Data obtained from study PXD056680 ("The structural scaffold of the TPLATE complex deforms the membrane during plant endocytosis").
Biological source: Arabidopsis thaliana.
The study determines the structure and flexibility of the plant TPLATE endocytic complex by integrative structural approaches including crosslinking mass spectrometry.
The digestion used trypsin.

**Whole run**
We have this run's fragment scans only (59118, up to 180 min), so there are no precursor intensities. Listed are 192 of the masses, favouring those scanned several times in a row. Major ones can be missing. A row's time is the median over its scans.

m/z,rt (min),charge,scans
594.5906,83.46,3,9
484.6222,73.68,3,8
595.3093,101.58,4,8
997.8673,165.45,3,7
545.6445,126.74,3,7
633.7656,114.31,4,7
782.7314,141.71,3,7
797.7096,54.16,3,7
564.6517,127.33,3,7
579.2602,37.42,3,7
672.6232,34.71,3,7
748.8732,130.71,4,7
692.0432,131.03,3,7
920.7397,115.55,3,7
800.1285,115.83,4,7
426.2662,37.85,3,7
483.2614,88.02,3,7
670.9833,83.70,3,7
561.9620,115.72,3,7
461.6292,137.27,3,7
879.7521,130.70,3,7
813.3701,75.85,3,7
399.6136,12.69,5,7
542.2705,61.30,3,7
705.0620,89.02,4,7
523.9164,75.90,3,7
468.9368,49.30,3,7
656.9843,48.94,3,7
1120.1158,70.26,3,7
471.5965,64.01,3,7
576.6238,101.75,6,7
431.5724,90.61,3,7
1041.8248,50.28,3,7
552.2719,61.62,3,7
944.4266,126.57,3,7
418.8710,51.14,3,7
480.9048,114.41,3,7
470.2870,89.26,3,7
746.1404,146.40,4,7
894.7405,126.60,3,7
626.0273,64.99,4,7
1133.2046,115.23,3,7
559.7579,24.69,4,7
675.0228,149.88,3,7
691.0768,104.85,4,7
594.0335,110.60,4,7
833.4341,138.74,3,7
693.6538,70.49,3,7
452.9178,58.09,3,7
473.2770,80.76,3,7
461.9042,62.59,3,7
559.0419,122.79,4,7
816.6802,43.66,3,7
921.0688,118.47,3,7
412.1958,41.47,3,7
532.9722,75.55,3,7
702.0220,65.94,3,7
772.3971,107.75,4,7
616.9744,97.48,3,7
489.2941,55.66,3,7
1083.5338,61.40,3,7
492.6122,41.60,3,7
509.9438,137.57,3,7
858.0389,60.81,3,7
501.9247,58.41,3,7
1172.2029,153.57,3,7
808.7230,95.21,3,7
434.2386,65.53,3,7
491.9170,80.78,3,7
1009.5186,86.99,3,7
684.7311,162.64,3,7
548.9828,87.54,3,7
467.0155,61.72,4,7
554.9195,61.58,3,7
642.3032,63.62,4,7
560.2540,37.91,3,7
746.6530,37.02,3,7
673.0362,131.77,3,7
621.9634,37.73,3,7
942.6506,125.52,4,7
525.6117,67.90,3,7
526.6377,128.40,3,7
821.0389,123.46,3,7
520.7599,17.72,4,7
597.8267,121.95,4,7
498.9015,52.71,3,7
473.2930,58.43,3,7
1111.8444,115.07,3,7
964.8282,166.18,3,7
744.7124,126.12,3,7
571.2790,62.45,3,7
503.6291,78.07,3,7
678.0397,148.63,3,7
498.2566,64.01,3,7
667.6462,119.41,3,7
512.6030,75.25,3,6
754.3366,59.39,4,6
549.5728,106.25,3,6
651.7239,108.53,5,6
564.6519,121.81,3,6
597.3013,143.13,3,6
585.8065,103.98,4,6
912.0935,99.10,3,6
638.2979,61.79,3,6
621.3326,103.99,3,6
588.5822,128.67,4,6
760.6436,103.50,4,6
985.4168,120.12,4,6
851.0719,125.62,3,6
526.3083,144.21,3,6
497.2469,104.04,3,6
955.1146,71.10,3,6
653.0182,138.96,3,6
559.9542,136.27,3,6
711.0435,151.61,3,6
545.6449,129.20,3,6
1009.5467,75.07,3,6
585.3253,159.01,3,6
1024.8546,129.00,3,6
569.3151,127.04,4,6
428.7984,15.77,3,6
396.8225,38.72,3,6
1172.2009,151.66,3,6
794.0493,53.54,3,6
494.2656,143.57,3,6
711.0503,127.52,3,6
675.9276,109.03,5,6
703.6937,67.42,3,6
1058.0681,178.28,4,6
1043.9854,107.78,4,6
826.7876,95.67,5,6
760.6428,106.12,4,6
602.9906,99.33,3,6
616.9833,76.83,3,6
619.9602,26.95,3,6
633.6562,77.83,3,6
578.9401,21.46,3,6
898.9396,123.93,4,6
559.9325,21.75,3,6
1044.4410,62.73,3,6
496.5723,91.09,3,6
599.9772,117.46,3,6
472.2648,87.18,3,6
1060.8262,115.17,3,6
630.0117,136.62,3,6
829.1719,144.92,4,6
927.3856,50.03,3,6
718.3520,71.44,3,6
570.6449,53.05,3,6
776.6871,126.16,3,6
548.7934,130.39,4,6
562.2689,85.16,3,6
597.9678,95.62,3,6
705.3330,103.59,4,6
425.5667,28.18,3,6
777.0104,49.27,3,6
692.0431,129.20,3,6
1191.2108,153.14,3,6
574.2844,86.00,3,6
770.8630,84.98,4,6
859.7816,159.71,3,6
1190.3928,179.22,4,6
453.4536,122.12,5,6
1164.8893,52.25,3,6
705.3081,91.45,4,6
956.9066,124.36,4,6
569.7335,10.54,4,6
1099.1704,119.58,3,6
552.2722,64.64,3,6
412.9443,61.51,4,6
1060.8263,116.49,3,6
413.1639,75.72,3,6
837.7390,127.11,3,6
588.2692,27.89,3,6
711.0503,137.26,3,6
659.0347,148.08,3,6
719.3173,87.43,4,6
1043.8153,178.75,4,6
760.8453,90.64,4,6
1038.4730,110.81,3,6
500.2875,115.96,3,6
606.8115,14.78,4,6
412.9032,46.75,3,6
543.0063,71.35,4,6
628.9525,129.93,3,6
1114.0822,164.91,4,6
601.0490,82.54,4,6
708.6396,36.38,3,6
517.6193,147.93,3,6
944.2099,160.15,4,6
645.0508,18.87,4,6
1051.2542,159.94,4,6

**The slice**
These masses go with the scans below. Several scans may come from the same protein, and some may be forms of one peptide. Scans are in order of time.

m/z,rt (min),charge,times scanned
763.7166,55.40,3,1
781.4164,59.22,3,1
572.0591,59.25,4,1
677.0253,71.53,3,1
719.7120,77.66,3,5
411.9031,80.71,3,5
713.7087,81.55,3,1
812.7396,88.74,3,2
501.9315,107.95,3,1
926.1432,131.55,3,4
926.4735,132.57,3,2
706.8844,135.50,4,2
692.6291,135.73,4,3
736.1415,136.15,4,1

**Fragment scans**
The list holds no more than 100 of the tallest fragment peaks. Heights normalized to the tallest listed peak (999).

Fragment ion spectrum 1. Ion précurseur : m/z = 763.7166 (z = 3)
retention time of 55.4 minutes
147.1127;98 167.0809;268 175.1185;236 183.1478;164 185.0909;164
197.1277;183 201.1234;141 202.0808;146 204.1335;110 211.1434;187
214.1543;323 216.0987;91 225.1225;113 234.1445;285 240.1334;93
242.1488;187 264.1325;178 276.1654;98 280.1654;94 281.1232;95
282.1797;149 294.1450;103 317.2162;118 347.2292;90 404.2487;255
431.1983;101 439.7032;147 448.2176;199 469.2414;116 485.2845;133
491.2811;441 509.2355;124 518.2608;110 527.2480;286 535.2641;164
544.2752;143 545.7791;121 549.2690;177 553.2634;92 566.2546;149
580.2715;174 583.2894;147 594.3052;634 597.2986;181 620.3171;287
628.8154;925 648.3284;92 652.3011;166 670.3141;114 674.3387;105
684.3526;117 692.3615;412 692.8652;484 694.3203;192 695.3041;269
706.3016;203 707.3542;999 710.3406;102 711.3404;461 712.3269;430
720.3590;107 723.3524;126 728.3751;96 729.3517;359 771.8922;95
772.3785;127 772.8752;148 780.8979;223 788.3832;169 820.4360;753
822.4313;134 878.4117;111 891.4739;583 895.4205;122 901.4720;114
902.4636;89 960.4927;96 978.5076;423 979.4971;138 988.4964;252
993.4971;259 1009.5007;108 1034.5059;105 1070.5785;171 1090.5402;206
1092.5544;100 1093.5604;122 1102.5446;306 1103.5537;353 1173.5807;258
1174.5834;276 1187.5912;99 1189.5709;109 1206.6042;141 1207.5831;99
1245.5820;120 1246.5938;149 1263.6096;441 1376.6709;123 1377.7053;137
Interpretation: QLSNTANPSLGNNSALSESGLSK (confidence 99%)
Fragment matches:
- y1+, 147.1127
- int PS-H2O, 167.0809
- int PS, 185.0909
- int LS, 201.1234
- int SN, 202.0808
- a2+, 214.1543
- int NT, 216.0987
- b2-NH3+, 225.1225
- y2+, 234.1445
- b2+, 242.1488
- y3+, 347.2292
- y4+, 404.2487
- int PSLGN, 469.2414
- y5+, 491.2811
- b5-NH3+, 527.2480
- b5+, 544.2752
- b6-H2O+, 597.2986
- y6+, 620.3171
- y7+, 707.3542
- b7-H2O+, 711.3404
- b7-NH3+, 712.3269
- y15-H2O++, 723.3524
- b7+, 729.3517
- y16-H2O++, 771.8922
- y16-NH3++, 772.3785
- y16-NH3++ isotope, 772.8752
- y16++, 780.8979
- y8+, 820.4360
- y9+, 891.4739
- b9-H2O+, 895.4205
- y10-H2O+, 960.4927
- y10+, 978.5076
- b10-NH3+, 1009.5007
- y11+, 1092.5544
- y11+ isotope, 1093.5604
- y12-NH3+, 1189.5709
- y12+, 1206.6042
- y13-NH3+, 1246.5938
- y13+, 1263.6096

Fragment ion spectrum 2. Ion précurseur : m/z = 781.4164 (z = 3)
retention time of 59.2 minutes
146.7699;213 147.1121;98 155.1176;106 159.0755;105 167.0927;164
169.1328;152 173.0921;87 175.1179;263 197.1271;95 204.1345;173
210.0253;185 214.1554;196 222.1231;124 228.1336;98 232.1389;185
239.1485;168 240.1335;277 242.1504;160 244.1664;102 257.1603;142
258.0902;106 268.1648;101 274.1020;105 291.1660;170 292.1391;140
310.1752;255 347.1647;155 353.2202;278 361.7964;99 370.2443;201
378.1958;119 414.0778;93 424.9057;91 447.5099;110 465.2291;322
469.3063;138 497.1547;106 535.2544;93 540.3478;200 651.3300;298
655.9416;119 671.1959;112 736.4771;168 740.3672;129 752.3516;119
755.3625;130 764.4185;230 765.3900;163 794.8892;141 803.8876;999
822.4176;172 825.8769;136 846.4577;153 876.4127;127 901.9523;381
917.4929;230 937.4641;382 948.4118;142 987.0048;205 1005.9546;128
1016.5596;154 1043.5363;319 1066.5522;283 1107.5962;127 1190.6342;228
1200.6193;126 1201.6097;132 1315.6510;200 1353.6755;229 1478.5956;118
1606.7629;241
Interpretation: KQIVAPVPH(cam)DSYSVLSVSSSGK (confidence 85%) or another sequence or form (confidence 15%)
Fragment matches:
- y1+, 147.1121
- int PV-CO, 169.1328
- int PV, 197.1271
- y2+, 204.1345
- int QI-CO, 214.1554
- b2-H2O+, 239.1485
- b2-NH3+, 240.1335
- int QI, 242.1504
- b2+, 257.1603
- int VAP, 268.1648
- y3+, 291.1660
- int PH(cam), 292.1391
- b3-NH3+, 353.2202
- b3+, 370.2443
- y4+, 378.1958
- y5+, 465.2291
- b4+, 469.3063
- b5+, 540.3478
- y7+, 651.3300
- b7+, 736.4771
- y14++, 755.3625
- y8+, 764.4185
- y15-H2O++, 794.8892
- y15++, 803.8876
- b15++, 846.4577
- y17++, 901.9523
- y18++, 937.4641
- y19++, 987.0048
- y20++, 1043.5363
- y12+, 1200.6193
- y13+, 1315.6510
- y15+, 1606.7629

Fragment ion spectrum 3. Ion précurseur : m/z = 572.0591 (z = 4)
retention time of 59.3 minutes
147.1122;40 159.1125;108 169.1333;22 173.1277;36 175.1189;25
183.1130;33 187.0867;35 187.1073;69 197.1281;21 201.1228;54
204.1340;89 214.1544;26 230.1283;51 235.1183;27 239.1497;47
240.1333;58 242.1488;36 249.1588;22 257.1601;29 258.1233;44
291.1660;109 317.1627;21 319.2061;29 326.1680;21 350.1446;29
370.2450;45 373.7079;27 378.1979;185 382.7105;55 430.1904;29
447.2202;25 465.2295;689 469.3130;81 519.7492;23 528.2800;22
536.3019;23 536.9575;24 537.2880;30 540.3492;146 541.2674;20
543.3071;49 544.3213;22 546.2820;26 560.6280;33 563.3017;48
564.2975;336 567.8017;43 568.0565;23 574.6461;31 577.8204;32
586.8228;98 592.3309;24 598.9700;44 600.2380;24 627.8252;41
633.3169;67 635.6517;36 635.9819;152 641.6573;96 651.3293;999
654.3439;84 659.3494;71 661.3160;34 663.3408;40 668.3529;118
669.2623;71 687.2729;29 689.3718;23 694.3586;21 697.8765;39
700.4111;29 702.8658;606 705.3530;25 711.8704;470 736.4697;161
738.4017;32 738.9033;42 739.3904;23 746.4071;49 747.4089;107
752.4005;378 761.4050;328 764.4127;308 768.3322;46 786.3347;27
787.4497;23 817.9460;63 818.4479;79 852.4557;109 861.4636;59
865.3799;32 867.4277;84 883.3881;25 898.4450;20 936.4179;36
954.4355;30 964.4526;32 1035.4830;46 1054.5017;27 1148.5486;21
Against scan 2, this peptide measures about 57.02 Da lighter. Shared peaks include scan 2's b7+, y1+, y2+, y3+, y4+, y5+, y7+ and y8+. Moved by the same mass, divided by the ion's charge: that scan's b15++ to 817.9460.
Interpretation: KQIVAPVPHDSYSVLSVSSSGK (confidence 99%)
Fragment matches:
- y1+, 147.1122
- int PV-CO, 169.1333
- int LS-CO, 173.1277
- int LS-H2O, 183.1130
- y2-NH3+, 187.1073
- int PV, 197.1281
- int LS, 201.1228
- y2+, 204.1340
- int QI-CO, 214.1544
- int PH, 235.1183
- b2-H2O+, 239.1497
- b2-NH3+, 240.1333
- int QI, 242.1488
- b2+, 257.1601
- y3+, 291.1660
- y7-H2O++, 317.1627
- b6++, 319.2061
- y7++, 326.1680
- int PHD, 350.1446
- b3+, 370.2450
- y8-H2O++, 373.7079
- y4+, 378.1979
- y8++, 382.7105
- y5-H2O+, 447.2202
- y5+, 465.2295
- b4+, 469.3130
- b5+, 540.3492
- b10++, 543.3071
- y6-H2O+, 546.2820
- y6+, 564.2975
- prec-NH3++++, 567.8017
- prec-NH3++++ isotope, 568.0565
- b16+++, 574.6461
- b11-H2O++, 577.8204
- b11++, 586.8228
- int PHDSY, 600.2380
- y7-H2O+, 633.3169
- y7+, 651.3293
- b12-H2O++, 659.3494
- b12++, 668.3529
- int PHDSYS, 687.2729
- b13-H2O++, 702.8658
- b13++, 711.8704
- b7+, 736.4697
- y8-H2O+, 746.4071
- b14-H2O++, 752.4005
- b14++, 761.4050
- y8+, 764.4127
- b15++, 817.9460
- b15++ isotope, 818.4479
- b16-H2O++, 852.4557
- b16++, 861.4636

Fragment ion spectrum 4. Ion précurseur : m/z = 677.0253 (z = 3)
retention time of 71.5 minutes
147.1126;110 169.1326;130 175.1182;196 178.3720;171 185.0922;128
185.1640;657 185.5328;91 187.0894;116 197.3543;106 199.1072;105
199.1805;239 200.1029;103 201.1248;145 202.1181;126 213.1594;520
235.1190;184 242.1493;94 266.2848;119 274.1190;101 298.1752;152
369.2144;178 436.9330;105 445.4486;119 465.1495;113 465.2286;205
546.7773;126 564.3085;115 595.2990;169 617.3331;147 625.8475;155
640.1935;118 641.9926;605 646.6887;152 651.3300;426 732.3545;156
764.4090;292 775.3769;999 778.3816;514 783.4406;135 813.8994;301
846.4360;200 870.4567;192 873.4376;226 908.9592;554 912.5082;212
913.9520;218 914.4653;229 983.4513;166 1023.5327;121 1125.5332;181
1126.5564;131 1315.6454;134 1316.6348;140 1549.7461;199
Relative to scan 3, the neutral mass is about 256.15 Da lighter. The peaks in common include that scan's y1+, y5+, y7+ and y8+. Moved by the same mass: scan 3's b4+ to 213.1594 (b2+ here).
Interpretation: IVAPVPHDSYSVLSVSSSGK (confidence 90%)
Fragment matches:
- y1+, 147.1126
- a2+, 185.1640
- b2+, 213.1594
- y5+, 465.2286
- y7+, 651.3300
- y8+, 764.4090
- y15++, 775.3769
- y17++, 873.4376
- y18++, 908.9592
- y13+, 1315.6454
- y15+, 1549.7461

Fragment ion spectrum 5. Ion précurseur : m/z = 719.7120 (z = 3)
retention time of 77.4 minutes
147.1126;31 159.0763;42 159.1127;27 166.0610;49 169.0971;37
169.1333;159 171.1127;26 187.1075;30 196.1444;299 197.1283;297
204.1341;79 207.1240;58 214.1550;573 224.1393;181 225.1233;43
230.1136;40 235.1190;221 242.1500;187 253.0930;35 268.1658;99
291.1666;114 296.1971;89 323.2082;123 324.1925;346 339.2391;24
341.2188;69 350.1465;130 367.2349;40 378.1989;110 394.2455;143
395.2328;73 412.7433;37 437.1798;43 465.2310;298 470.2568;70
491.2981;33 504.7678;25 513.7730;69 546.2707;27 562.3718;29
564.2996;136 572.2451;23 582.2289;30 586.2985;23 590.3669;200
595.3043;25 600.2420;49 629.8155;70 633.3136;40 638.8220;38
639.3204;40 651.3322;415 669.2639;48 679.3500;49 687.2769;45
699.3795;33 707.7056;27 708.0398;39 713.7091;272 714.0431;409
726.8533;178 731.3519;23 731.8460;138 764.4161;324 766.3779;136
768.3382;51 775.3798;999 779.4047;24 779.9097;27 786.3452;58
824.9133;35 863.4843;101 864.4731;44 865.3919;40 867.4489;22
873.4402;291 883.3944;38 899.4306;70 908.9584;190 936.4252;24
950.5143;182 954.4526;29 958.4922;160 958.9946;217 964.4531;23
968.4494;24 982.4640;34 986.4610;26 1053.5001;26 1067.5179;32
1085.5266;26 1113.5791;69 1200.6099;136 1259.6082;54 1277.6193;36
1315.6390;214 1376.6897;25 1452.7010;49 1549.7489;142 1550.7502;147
Relative to scan 4, the neutral mass is about 128.06 Da heavier. Recurring here: that scan's y5+, y7+, y8+, y13+, y15+, y15++, y17++ and y18++. Moved by the same mass: scan 4's b2+ to 341.2188 (b3+ here).
Interpretation: QIVAPVPHDSYSVLSVSSSGK (confidence 99%)
Fragment matches:
- y1+, 147.1126
- int AP, 169.0971
- int PV-CO, 169.1333
- int VA, 171.1127
- y2-NH3+, 187.1075
- int PV, 197.1283
- y2+, 204.1341
- int PH-CO, 207.1240
- a2+, 214.1550
- b2-H2O+, 224.1393
- b2-NH3+, 225.1233
- int PH, 235.1190
- b2+, 242.1500
- int HD, 253.0930
- int VAP, 268.1658
- y3+, 291.1666
- b3-H2O+, 323.2082
- b3-NH3+, 324.1925
- b3+, 341.2188
- int PHD, 350.1465
- int VAPV, 367.2349
- y4+, 378.1989
- b4-H2O+, 394.2455
- b4-NH3+, 395.2328
- b8-H2O++, 412.7433
- int PHDS, 437.1798
- y5+, 465.2310
- b9-H2O++, 470.2568
- b5-H2O+, 491.2981
- b10-H2O++, 513.7730
- int PVPHD, 546.2707
- y6+, 564.2996
- b6-H2O+, 590.3669
- b11-H2O++, 595.3043
- int PHDSY, 600.2420
- b12-H2O++, 638.8220
- b12-H2O++ isotope, 639.3204
- y7+, 651.3322
- int PHDSYS, 687.2769
- prec-H2O+++, 713.7091
- prec-NH3+++, 714.0431
- y14++, 726.8533
- y8+, 764.4161
- y15-H2O++, 766.3779
- y15++, 775.3798
- y16++, 824.9133
- y9+, 863.4843
- y17++, 873.4402
- y18++, 908.9584
- y10+, 950.5143
- y19++, 958.4922
- y19++ isotope, 958.9946
- y11+, 1113.5791
- y12+, 1200.6099
- b12-NH3+, 1277.6193
- y13+, 1315.6390
- b13-NH3+, 1376.6897
- y14+, 1452.7010
- y15+, 1549.7489
- y15+ isotope, 1550.7502

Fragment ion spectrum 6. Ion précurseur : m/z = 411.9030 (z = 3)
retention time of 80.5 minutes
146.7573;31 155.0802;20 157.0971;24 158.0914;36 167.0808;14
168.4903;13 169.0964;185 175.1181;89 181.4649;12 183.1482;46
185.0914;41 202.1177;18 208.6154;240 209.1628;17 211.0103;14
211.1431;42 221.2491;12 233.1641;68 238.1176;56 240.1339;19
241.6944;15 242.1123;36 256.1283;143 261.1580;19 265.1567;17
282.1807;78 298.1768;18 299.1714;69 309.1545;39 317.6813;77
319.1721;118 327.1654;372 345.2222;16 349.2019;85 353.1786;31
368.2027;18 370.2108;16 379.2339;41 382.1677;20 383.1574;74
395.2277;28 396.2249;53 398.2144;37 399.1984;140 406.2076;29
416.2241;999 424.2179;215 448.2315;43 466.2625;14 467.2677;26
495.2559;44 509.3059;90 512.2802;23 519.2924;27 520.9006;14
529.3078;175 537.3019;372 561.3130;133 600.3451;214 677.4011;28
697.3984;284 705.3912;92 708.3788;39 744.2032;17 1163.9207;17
Interpretation: PSAAPLPALPGSR (confidence 99%)
Fragment matches:
- int PG, 155.0802
- a2+, 157.0971
- y1-NH3+, 158.0914
- b2-H2O+, 167.0808
- int AP, 169.0964
- y1+, 175.1181
- int PL-CO, 183.1482
- b2+, 185.0914
- y4++, 208.6154
- int PL, 211.1431
- b3-H2O+, 238.1176
- int AAP, 240.1339
- int PGS, 242.1123
- b3+, 256.1283
- y5++, 265.1567
- int APL, 282.1807
- a4+, 299.1714
- b4-H2O+, 309.1545
- y3+, 319.1721
- b4+, 327.1654
- y7++, 349.2019
- int APLP, 379.2339
- a5+, 396.2249
- y4-H2O+, 398.2144
- y4-NH3+, 399.1984
- b5-H2O+, 406.2076
- y4+, 416.2241
- b5+, 424.2179
- a6+, 509.3059
- y5-NH3+, 512.2802
- b6-H2O+, 519.2924
- y5+, 529.3078
- b6+, 537.3019
- y6+, 600.3451
- a8+, 677.4011
- y7+, 697.3984
- b8+, 705.3912

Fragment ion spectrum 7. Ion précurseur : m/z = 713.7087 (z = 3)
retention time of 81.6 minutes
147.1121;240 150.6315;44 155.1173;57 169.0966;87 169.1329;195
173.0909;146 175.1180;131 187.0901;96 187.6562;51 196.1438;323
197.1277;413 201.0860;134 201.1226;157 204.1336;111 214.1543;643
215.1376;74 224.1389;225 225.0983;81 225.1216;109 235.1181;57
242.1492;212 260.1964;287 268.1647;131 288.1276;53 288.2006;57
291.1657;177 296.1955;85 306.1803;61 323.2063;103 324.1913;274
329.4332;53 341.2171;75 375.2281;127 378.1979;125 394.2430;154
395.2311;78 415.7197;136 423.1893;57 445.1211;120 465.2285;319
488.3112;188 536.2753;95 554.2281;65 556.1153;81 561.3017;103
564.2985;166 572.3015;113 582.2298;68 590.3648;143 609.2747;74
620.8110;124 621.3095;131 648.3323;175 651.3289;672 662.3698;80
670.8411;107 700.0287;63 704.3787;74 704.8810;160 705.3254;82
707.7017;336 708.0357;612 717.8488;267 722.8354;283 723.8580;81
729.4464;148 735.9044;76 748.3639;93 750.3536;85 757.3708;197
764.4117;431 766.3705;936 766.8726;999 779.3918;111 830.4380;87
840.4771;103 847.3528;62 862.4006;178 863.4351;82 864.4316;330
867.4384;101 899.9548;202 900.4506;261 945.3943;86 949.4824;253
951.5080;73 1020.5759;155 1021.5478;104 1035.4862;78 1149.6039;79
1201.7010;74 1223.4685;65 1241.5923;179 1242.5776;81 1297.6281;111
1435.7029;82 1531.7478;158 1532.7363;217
Interpretation: QIVAPVPHD(-h2o)SYSVLSVSSSGK (confidence 45%) or QIVAPVPHDSYS(-h2o)VLSVSSSGK (confidence 20%) or QIVAPVPHDS(-h2o)YSVLSVSSSGK (confidence 20%) or another sequence or form (confidence 15%)
Fragment matches for the leading candidate:
- y1+, 147.1121
- int AP, 169.0966
- int PV-CO, 169.1329
- int PV, 197.1277
- int LS, 201.1226
- y2+, 204.1336
- a2+, 214.1543
- b2-H2O+, 224.1389
- b2-NH3+, 225.1216
- int PH, 235.1181
- b2+, 242.1492
- int VAP, 268.1647
- y3+, 291.1657
- b3-H2O+, 323.2063
- b3-NH3+, 324.1913
- b3+, 341.2171
- y4+, 378.1979
- b4-H2O+, 394.2430
- b4-NH3+, 395.2311
- y5+, 465.2285
- y6+, 564.2985
- int PHD(-h2o)SY, 582.2298
- b6-H2O+, 590.3648
- y7+, 651.3289
- prec-H2O+++, 707.7017
- prec-NH3+++, 708.0357
- y14++, 717.8488
- y15-H2O++, 757.3708
- y8+, 764.4117
- y15++, 766.3705
- y15++ isotope, 766.8726
- y17++, 864.4316
- y18++, 899.9548
- y18++ isotope, 900.4506
- y19++, 949.4824
- y13+, 1297.6281
- y15+, 1531.7478

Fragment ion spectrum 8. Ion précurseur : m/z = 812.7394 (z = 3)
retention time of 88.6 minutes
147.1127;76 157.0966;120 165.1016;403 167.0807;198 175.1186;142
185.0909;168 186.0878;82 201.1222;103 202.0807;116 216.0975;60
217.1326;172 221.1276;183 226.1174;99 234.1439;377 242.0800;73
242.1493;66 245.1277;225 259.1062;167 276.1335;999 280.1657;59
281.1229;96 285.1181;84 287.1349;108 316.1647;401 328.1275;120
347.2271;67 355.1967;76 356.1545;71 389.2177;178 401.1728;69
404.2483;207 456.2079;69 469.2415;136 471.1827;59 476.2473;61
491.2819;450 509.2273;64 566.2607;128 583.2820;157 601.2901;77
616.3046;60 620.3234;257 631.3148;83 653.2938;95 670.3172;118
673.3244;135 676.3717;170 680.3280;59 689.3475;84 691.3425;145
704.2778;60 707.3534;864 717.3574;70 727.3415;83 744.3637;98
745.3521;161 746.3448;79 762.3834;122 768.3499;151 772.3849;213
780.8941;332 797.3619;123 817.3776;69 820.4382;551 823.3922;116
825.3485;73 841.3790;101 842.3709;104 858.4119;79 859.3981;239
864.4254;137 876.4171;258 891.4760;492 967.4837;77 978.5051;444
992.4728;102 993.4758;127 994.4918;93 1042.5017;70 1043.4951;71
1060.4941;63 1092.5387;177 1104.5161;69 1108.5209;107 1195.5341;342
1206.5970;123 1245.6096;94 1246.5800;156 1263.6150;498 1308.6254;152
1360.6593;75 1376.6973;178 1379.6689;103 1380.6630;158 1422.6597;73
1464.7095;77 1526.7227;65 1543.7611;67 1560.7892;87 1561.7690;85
Against scan 1, this peptide measures about 147.07 Da heavier. The peaks in common include scan 1's y7+, y8+, y9+, y10+, y11+, y12+, y13+ and y16++. Moved by the same mass: that scan's b2+ to 389.2177 (b3+ here), b5+ to 691.3425 (b6+ here), b7+ to 876.4171 (b8+ here).
Interpretation: FQLSNTANPSLGNNSALSESGLSK (confidence 99%)
Fragment matches:
- y1+, 147.1127
- int PS-CO, 157.0966
- int PS-H2O, 167.0807
- int PS, 185.0909
- int AN, 186.0878
- int LS, 201.1222
- int SN, 202.0807
- int NT, 216.0975
- y2+, 234.1439
- int QL, 242.1493
- b2-NH3+, 259.1062
- b2+, 276.1335
- int NTA, 287.1349
- y3+, 347.2271
- int PSLG, 355.1967
- b3+, 389.2177
- y4+, 404.2483
- int PSLGN, 469.2415
- b4+, 476.2473
- y5+, 491.2819
- int PSLGNN, 583.2820
- y6+, 620.3234
- b6-H2O+, 673.3244
- y7-H2O+, 689.3475
- b6+, 691.3425
- y7+, 707.3534
- b7-H2O+, 744.3637
- b7-NH3+, 745.3521
- b7+, 762.3834
- y16-NH3++, 772.3849
- y16++, 780.8941
- y8+, 820.4382
- b8-H2O+, 858.4119
- b8-NH3+, 859.3981
- y18-H2O++, 864.4254
- b8+, 876.4171
- y9+, 891.4760
- y10+, 978.5051
- b10-H2O+, 1042.5017
- b10+, 1060.4941
- y11+, 1092.5387
- y12+, 1206.5970
- y13-H2O+, 1245.6096
- y13-NH3+, 1246.5800
- y13+, 1263.6150
- y14+, 1376.6973
- y16-NH3+, 1543.7611
- y16+, 1560.7892

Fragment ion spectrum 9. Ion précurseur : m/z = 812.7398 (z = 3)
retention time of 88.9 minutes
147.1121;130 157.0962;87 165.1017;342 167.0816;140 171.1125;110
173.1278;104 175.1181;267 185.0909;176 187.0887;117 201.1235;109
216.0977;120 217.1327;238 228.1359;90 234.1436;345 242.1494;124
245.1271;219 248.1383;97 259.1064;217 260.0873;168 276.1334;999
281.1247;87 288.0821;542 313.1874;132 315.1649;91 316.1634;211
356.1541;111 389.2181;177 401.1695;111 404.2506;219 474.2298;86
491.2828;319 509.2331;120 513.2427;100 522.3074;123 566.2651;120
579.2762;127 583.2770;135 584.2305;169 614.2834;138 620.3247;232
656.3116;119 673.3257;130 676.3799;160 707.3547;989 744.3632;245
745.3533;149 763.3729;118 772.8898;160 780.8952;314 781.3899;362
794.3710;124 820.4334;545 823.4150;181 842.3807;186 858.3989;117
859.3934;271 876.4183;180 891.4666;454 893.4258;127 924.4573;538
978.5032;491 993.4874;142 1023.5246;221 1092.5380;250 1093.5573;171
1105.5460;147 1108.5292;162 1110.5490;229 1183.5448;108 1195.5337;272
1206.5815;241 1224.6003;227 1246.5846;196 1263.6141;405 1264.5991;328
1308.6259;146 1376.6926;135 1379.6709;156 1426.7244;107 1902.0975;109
The same precursor as scan 8 and at about the same time. Recurring here: scan 8's y8+, y9+, y10+, y11+, y12+, y13+, y14+ and y16++.
Interpretation: FQLSNTANPSLGNNSALSESGLSK (confidence 99%)
Fragment matches:
- y1+, 147.1121
- int PS-CO, 157.0962
- int PS-H2O, 167.0816
- int LG, 171.1125
- int LS-CO, 173.1278
- int PS, 185.0909
- int LS, 201.1235
- int NT, 216.0977
- y2+, 234.1436
- int QL, 242.1494
- a2+, 248.1383
- b2-NH3+, 259.1064
- b2+, 276.1334
- int LSN, 315.1649
- b3+, 389.2181
- y4+, 404.2506
- y5+, 491.2828
- int PSLGNN, 583.2770
- y6+, 620.3247
- b6-H2O+, 673.3257
- y7+, 707.3547
- b7-H2O+, 744.3632
- b7-NH3+, 745.3533
- y16++, 780.8952
- y16++ isotope, 781.3899
- y8+, 820.4334
- b8-H2O+, 858.3989
- b8-NH3+, 859.3934
- b8+, 876.4183
- y9+, 891.4666
- y10+, 978.5032
- y11+, 1092.5380
- y12+, 1206.5815
- y13-NH3+, 1246.5846
- y13+, 1263.6141
- y14+, 1376.6926

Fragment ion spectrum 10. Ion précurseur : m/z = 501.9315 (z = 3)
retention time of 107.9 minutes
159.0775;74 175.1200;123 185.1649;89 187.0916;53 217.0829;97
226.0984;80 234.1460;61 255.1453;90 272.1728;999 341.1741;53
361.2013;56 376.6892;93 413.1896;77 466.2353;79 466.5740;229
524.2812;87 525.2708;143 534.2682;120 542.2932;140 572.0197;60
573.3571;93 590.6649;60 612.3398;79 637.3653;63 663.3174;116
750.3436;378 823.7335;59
Interpretation: GTNVGIIVSEFDPR (confidence 99%)
Fragment matches:
- b2+, 159.0775
- y1+, 175.1200
- int SE, 217.0829
- y2-NH3+, 255.1453
- y2+, 272.1728
- b6-H2O+, 524.2812
- b6-NH3+, 525.2708
- y4+, 534.2682
- b6+, 542.2932
- b7-H2O+, 637.3653
- y5+, 663.3174
- y6+, 750.3436

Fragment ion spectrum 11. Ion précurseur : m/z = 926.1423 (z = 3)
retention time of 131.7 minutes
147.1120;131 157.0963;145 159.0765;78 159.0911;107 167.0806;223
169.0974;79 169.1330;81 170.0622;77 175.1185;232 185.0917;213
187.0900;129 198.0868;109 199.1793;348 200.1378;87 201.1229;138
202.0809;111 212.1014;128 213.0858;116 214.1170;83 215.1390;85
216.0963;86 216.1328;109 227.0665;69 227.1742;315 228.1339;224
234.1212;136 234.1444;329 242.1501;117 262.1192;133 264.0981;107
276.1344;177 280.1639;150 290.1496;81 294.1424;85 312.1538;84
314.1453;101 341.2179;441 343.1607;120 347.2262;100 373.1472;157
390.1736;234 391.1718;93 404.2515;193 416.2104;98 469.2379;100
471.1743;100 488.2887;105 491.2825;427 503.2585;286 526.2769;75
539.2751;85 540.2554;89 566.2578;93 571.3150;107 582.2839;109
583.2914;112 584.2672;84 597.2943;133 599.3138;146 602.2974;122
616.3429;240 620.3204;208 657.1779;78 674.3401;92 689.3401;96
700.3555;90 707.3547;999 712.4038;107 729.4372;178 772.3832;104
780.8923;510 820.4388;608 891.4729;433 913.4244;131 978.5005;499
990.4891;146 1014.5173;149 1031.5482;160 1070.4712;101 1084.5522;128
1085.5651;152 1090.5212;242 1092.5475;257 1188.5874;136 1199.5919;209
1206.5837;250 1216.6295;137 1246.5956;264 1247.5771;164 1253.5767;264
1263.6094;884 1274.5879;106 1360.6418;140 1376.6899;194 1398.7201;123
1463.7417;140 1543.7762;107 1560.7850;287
Against scan 9, this peptide measures about 340.21 Da heavier. Shared peaks include that scan's y8+, y9+, y10+, y11+, y12+, y13+, y14+ and y16++. Shifted by that mass: that scan's b2+ to 616.3429 (b5+ here), b3+ to 729.4372 (b6+ here), b8+ to 1216.6295 (b11+ here).
Interpretation: LLNFQLSNTANPSLGNNSALSESGLSK (confidence 99%)
Fragment matches:
- y1+, 147.1120
- int PS-CO, 157.0963
- int SA, 159.0765
- int PS-H2O, 167.0806
- int PS, 185.0917
- int NT-H2O, 198.0868
- a2+, 199.1793
- int LN-CO, 200.1378
- int LS, 201.1229
- int SN, 202.0809
- int NP, 212.1014
- int NT, 216.0963
- y2-H2O+, 216.1328
- b2+, 227.1742
- int LN, 228.1339
- int NF-CO, 234.1212
- y2+, 234.1444
- int QL, 242.1501
- int NF, 262.1192
- int FQ, 276.1344
- b3+, 341.2179
- y3+, 347.2262
- int GNNS, 373.1472
- int NFQ, 390.1736
- y4+, 404.2515
- int LSNT, 416.2104
- int PSLGN, 469.2379
- b4+, 488.2887
- y5+, 491.2825
- int LNFQ, 503.2585
- b5-NH3+, 599.3138
- b5+, 616.3429
- y6+, 620.3204
- y7-H2O+, 689.3401
- y7+, 707.3547
- b6-NH3+, 712.4038
- b6+, 729.4372
- y16-NH3++, 772.3832
- y16++, 780.8923
- y8+, 820.4388
- y9+, 891.4729
- y10+, 978.5005
- b9-NH3+, 1014.5173
- b9+, 1031.5482
- b10-NH3+, 1085.5651
- y11+, 1092.5475
- y12-H2O+, 1188.5874
- b11-NH3+, 1199.5919
- y12+, 1206.5837
- b11+, 1216.6295
- y13-NH3+, 1246.5956
- y13+, 1263.6094
- y14+, 1376.6899
- y15+, 1463.7417
- y16-NH3+, 1543.7762
- y16+, 1560.7850

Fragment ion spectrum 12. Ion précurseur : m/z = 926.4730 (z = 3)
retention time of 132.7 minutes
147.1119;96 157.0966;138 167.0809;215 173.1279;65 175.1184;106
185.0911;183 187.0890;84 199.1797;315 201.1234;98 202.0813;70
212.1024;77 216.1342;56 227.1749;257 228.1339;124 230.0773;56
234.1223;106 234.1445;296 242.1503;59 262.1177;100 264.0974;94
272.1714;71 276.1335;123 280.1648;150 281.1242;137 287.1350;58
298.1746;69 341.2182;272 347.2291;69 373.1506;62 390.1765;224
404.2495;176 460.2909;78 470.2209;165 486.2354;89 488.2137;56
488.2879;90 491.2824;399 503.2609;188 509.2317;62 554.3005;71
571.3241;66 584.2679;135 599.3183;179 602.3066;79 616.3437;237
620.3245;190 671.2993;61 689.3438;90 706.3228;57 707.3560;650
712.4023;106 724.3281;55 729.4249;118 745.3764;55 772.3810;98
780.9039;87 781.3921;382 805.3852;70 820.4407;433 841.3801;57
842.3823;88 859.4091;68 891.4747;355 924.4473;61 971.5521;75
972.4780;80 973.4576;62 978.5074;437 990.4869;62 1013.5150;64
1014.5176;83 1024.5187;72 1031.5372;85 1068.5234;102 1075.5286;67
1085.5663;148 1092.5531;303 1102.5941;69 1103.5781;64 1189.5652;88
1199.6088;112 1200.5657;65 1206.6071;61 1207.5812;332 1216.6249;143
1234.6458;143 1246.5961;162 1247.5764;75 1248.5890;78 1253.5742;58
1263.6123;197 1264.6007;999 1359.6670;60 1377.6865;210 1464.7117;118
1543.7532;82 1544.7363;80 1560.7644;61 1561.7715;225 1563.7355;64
Against scan 11, this peptide measures about 0.99 Da heavier. Recurring here: scan 11's y4+, y5+, y6+, y7+, y8+, y9+, y10+ and y11+. Shifted by that mass: that scan's y12+ to 1207.5812, y13+ to 1264.6007, y14+ to 1377.6865, y15+ to 1464.7117, y16+ to 1561.7715.
Interpretation: LLNFQLSNTANPSLGN(deam)NSALSESGLSK (confidence 95%)
Fragment matches:
- y1+, 147.1119
- int PS-CO, 157.0966
- int PS-H2O, 167.0809
- int LS-CO, 173.1279
- int PS, 185.0911
- a2+, 199.1797
- int LS, 201.1234
- int SN, 202.0813
- int NP, 212.1024
- y2-H2O+, 216.1342
- b2+, 227.1749
- int LN, 228.1339
- int N(deam)N, 230.0773
- int NF-CO, 234.1223
- y2+, 234.1445
- int QL, 242.1503
- int NF, 262.1177
- int FQ, 276.1335
- int PSL-H2O, 280.1648
- int NTA, 287.1350
- int PSL, 298.1746
- b3+, 341.2182
- y3+, 347.2291
- int NFQ, 390.1765
- y4+, 404.2495
- a4+, 460.2909
- int PSLGN(deam), 470.2209
- b4+, 488.2879
- y5+, 491.2824
- int LNFQ, 503.2609
- int PSLGN(deam)N, 584.2679
- b5-NH3+, 599.3183
- y6-H2O+, 602.3066
- b5+, 616.3437
- y6+, 620.3245
- y14++, 689.3438
- y7+, 707.3560
- b6-NH3+, 712.4023
- b6+, 729.4249
- y16-H2O++, 772.3810
- y16++, 781.3921
- y8+, 820.4407
- y9+, 891.4747
- y19++, 924.4473
- y20-H2O++, 972.4780
- y10+, 978.5074
- b9-NH3+, 1014.5176
- b9+, 1031.5372
- y11-NH3+, 1075.5286
- b10-NH3+, 1085.5663
- y11+, 1092.5531
- b10+, 1102.5941
- y12-H2O+, 1189.5652
- b11-NH3+, 1199.6088
- y12+, 1207.5812
- b11+, 1216.6249
- y13-H2O+, 1246.5961
- y13-NH3+, 1247.5764
- y13-NH3+ isotope, 1248.5890
- y13+, 1264.6007
- y14-H2O+, 1359.6670
- y14+, 1377.6865
- y15+, 1464.7117
- y16-H2O+, 1543.7532
- y16-NH3+, 1544.7363
- y16+, 1561.7715

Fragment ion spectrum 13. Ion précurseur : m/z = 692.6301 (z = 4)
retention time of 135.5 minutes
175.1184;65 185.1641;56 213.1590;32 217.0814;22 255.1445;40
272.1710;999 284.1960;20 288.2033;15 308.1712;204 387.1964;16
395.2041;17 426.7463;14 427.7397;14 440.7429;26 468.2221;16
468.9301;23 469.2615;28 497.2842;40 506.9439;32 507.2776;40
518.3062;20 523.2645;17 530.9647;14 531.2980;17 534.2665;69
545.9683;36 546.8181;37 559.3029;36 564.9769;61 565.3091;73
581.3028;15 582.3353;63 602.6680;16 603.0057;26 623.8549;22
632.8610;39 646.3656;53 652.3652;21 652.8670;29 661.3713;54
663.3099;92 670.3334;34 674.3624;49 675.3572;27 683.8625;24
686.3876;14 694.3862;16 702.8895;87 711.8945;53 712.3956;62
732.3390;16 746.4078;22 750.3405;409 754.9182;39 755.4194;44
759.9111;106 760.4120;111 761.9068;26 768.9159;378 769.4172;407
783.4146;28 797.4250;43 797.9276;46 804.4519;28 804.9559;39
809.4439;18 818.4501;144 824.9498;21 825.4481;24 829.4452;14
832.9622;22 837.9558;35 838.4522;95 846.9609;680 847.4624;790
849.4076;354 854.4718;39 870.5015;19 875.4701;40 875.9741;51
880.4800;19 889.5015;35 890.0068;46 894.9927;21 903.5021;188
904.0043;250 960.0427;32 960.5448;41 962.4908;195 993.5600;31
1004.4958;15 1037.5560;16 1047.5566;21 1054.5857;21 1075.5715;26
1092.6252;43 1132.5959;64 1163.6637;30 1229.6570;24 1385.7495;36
Against scan 10, this peptide measures about 1263.72 Da heavier. The peaks in common include scan 10's y1+, y2+, y4+, y5+ and y6+.
Interpretation: VAHPLQPHLVATGTNVGIIVSEFDPR (confidence 99%)
Fragment matches:
- y1+, 175.1184
- int LV-CO, 185.1641
- int LV, 213.1590
- int SE, 217.0814
- y2-NH3+, 255.1445
- y2+, 272.1710
- int LVA, 284.1960
- b3+, 308.1712
- y3+, 387.1964
- b8++, 440.7429
- b9++, 497.2842
- b5+, 518.3062
- y4+, 534.2665
- b16+++, 545.9683
- b10++, 546.8181
- b17+++, 564.9769
- b17+++ isotope, 565.3091
- b11++, 582.3353
- b18+++, 602.6680
- b18+++ isotope, 603.0057
- b12-H2O++, 623.8549
- b12++, 632.8610
- b6+, 646.3656
- b13-H2O++, 652.3652
- b13-H2O++ isotope, 652.8670
- b13++, 661.3713
- y5+, 663.3099
- b14-H2O++, 702.8895
- b14++, 711.8945
- b14++ isotope, 712.3956
- y6+, 750.3405
- b15-H2O++, 759.9111
- b15-H2O++ isotope, 760.4120
- b15++, 768.9159
- b15++ isotope, 769.4172
- b16-H2O++, 809.4439
- b16++, 818.4501
- b17-H2O++, 837.9558
- b17++, 846.9609
- b17++ isotope, 847.4624
- y7+, 849.4076
- b8+, 880.4800
- b18-NH3++, 894.9927
- b18++, 903.5021
- b18++ isotope, 904.0043
- b19++, 960.0427
- b19++ isotope, 960.5448
- y8+, 962.4908
- b9+, 993.5600
- y9+, 1075.5715
- b10+, 1092.6252
- y10+, 1132.5959
- b11+, 1163.6637

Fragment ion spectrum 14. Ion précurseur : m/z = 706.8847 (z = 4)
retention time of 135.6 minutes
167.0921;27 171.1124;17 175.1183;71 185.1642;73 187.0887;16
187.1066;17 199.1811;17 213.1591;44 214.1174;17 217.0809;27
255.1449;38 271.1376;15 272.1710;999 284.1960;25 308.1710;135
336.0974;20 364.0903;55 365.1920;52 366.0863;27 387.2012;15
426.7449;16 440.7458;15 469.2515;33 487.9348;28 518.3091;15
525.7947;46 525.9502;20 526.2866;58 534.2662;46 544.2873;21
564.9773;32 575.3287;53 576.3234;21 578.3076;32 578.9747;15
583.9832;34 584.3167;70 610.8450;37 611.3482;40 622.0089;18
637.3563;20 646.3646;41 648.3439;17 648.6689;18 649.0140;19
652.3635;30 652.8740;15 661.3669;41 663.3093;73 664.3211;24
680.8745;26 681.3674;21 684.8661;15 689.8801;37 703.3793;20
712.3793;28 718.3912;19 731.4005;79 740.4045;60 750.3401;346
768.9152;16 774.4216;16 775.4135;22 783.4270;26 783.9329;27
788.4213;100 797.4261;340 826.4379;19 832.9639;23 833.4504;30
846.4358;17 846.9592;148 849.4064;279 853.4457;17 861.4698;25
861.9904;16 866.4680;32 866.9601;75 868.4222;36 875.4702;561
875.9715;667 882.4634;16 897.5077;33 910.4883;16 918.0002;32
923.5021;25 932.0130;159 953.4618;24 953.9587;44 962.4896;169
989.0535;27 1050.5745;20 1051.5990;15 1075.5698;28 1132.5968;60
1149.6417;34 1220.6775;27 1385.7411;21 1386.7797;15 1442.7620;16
Compared with scan 13, the neutral mass is about 57.02 Da heavier. Recurring here: that scan's y3+, y4+, y5+, y6+, y7+, y8+, y9+ and y10+. Moved by the same mass, divided by the ion's charge: that scan's b8++ to 469.2515, b9+ to 1050.5745, b9++ to 525.7947, b10+ to 1149.6417, b10++ to 575.3287.
Interpretation: VAHPLQPH(cam)LVATGTNVGIIVSEFDPR (confidence 70%) or another sequence or form (confidence 30%)
Fragment matches:
- b2+, 171.1124
- y1+, 175.1183
- int LV-CO, 185.1642
- int VS, 187.1066
- int LV, 213.1591
- int NV, 214.1174
- int SE, 217.0809
- y2-NH3+, 255.1449
- int NVG, 271.1376
- y2+, 272.1710
- int LVA, 284.1960
- b3+, 308.1710
- y3+, 387.2012
- b8++, 469.2515
- b5+, 518.3091
- b9++, 525.7947
- y4+, 534.2662
- b16+++, 564.9773
- b10++, 575.3287
- b17+++, 583.9832
- b17+++ isotope, 584.3167
- b11++, 610.8450
- b11++ isotope, 611.3482
- b6+, 646.3646
- b12-H2O++, 652.3635
- b12++, 661.3669
- y5+, 663.3093
- b13-H2O++, 680.8745
- b13-NH3++, 681.3674
- b13++, 689.8801
- b14-H2O++, 731.4005
- b14++, 740.4045
- y6+, 750.3401
- b15-H2O++, 788.4213
- b15++, 797.4261
- b16++, 846.9592
- y7+, 849.4064
- b17-H2O++, 866.4680
- b17-NH3++, 866.9601
- b17++, 875.4702
- b17++ isotope, 875.9715
- b18-NH3++, 923.5021
- b18++, 932.0130
- y8+, 962.4896
- b9+, 1050.5745
- y9+, 1075.5698
- y10+, 1132.5968
- b10+, 1149.6417
- b11+, 1220.6775

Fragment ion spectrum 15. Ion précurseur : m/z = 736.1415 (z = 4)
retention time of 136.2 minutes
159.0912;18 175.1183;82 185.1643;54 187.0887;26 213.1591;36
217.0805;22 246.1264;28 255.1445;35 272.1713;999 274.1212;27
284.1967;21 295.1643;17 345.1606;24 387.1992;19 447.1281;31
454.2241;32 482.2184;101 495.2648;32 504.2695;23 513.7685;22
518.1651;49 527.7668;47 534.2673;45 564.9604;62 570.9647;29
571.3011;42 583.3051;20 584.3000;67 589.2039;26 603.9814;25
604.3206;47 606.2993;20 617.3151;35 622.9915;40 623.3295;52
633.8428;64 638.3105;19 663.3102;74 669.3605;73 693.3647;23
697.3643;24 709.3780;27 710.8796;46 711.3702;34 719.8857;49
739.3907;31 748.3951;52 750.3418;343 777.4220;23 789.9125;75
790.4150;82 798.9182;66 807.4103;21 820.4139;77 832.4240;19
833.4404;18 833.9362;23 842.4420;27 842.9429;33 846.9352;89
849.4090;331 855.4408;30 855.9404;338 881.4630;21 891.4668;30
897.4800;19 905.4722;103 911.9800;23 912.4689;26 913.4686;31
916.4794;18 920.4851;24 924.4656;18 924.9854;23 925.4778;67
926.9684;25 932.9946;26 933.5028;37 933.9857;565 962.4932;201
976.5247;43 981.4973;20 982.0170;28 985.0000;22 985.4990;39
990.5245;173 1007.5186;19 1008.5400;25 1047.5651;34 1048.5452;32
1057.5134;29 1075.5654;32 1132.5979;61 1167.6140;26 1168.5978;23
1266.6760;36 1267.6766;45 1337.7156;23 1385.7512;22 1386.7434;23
Relative to scan 13, this peptide measures about 174.05 Da heavier. Shared peaks include that scan's y2+, y3+, y4+, y5+, y6+, y7+, y8+ and y10+. Shifted by that mass, divided by the ion's charge: that scan's b3+ to 482.2184 (b4+ here), b6+ to 820.4139 (b7+ here), b8++ to 527.7668 (b9++ here), b9+ to 1167.6140 (b10+ here), b10+ to 1266.6760 (b11+ here).
Interpretation: (carb)-MVAHPLQPHLVATGTNVGIIVSEFDPR (confidence 75%) or another sequence or form (confidence 25%)
Fragment matches:
- y1+, 175.1183
- int LV-CO, 185.1643
- int LV, 213.1591
- int SE, 217.0805
- a2+, 246.1264
- y2-NH3+, 255.1445
- y2+, 272.1713
- b2+, 274.1212
- int LVA, 284.1967
- b3+, 345.1606
- y3+, 387.1992
- a4+, 454.2241
- b4+, 482.2184
- b9++, 527.7668
- y4+, 534.2673
- b16+++, 570.9647
- b16+++ isotope, 571.3011
- b17+++, 603.9814
- b17+++ isotope, 604.3206
- b18+++, 622.9915
- b18+++ isotope, 623.3295
- b11++, 633.8428
- y5+, 663.3102
- b12++, 669.3605
- b13-H2O++, 710.8796
- b13-NH3++, 711.3702
- b13++, 719.8857
- b14-H2O++, 739.3907
- b14++, 748.3951
- y6+, 750.3418
- b15-H2O++, 789.9125
- b15-H2O++ isotope, 790.4150
- b15++, 798.9182
- b7+, 820.4139
- b16-H2O++, 846.9352
- y7+, 849.4090
- b16++, 855.9404
- b17++, 905.4722
- b18-H2O++, 924.9854
- b18-NH3++, 925.4778
- b18++, 933.9857
- y8+, 962.4932
- b19-NH3++, 982.0170
- b19++, 990.5245
- y10+, 1132.5979
- b10+, 1167.6140
- b11+, 1266.6760
- b11+ isotope, 1267.6766
- b12+, 1337.7156

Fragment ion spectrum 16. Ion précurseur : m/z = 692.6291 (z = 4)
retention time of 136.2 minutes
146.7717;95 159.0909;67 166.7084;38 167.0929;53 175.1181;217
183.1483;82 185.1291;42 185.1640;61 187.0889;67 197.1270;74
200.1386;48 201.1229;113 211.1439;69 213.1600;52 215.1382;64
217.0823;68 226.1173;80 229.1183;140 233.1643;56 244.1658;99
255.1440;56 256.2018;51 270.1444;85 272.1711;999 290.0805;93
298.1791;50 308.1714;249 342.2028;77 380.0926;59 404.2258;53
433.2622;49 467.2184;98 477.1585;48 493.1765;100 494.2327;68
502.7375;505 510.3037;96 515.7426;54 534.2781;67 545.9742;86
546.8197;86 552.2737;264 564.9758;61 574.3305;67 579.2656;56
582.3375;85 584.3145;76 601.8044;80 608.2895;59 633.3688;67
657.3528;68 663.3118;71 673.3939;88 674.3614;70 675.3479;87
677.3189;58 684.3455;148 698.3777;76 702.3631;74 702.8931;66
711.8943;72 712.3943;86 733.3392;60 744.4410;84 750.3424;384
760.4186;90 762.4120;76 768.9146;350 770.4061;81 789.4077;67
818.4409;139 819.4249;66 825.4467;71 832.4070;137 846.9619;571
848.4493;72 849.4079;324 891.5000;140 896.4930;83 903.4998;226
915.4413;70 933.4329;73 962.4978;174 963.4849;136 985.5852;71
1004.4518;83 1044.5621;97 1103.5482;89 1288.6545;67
The same precursor as scan 13. Shared peaks include that scan's b17+++, b18++, y1+, y2+, y5+, y6+, y7+ and y8+.
Interpretation: VAHPLQPHLVATGTNVGIIVSEFDPR (confidence 99%)
Fragment matches:
- y1+, 175.1181
- int PL-CO, 183.1483
- int LV-CO, 185.1640
- int PL, 211.1439
- int LV, 213.1600
- int SE, 217.0823
- int QP, 226.1173
- y2-NH3+, 255.1440
- y2+, 272.1711
- b3+, 308.1714
- b16+++, 545.9742
- b10++, 546.8197
- b17+++, 564.9758
- b11++, 582.3375
- y5+, 663.3118
- b20+++, 673.3939
- b14-H2O++, 702.8931
- b14++, 711.8943
- b14++ isotope, 712.3943
- y6+, 750.3424
- b15++, 768.9146
- b16++, 818.4409
- b17++, 846.9619
- y7+, 849.4079
- b18++, 903.4998
- y8+, 962.4978

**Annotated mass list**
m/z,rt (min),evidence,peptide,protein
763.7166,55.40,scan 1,QLSNTANPSLGNNSALSESGLSK,TWD40-2
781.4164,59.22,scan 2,KQIVAPVPH(cam)DSYSVLSVSSSGK,TWD40-2
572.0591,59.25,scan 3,KQIVAPVPHDSYSVLSVSSSGK,TWD40-2
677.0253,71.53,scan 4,IVAPVPHDSYSVLSVSSSGK,TWD40-2
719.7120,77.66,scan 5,QIVAPVPHDSYSVLSVSSSGK,TWD40-2
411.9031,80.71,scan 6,PSAAPLPALPGSR,TWD40-2
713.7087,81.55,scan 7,QIVAPVPHD(-h2o)SYSVLSVSSSGK (site uncertain),TWD40-2
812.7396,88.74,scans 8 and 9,FQLSNTANPSLGNNSALSESGLSK,TWD40-2
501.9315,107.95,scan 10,GTNVGIIVSEFDPR,TWD40-2
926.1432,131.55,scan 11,LLNFQLSNTANPSLGNNSALSESGLSK,TWD40-2
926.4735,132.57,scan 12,LLNFQLSNTANPSLGN(deam)NSALSESGLSK,TWD40-2
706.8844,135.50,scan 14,VAHPLQPH(cam)LVATGTNVGIIVSEFDPR (uncertain),"TWD40-2, if the peptide is right"
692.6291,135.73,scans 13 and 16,VAHPLQPHLVATGTNVGIIVSEFDPR,TWD40-2
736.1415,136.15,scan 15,(carb)-MVAHPLQPHLVATGTNVGIIVSEFDPR (uncertain),"TWD40-2, if the peptide is right"

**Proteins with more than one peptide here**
- Scans 1, 2, 3, 4, 5, 6, 7, 8, 9, 10, 11, 12, 13 and 16: 9 peptides of Transducin/WD40 repeat-like superfamily protein (TWD40-2, F4KIH8). These scans cover residues 376-401, 404-416, 430-456 and 470-491 of its 1377 residues. Scans 14 and 15 may belong here too.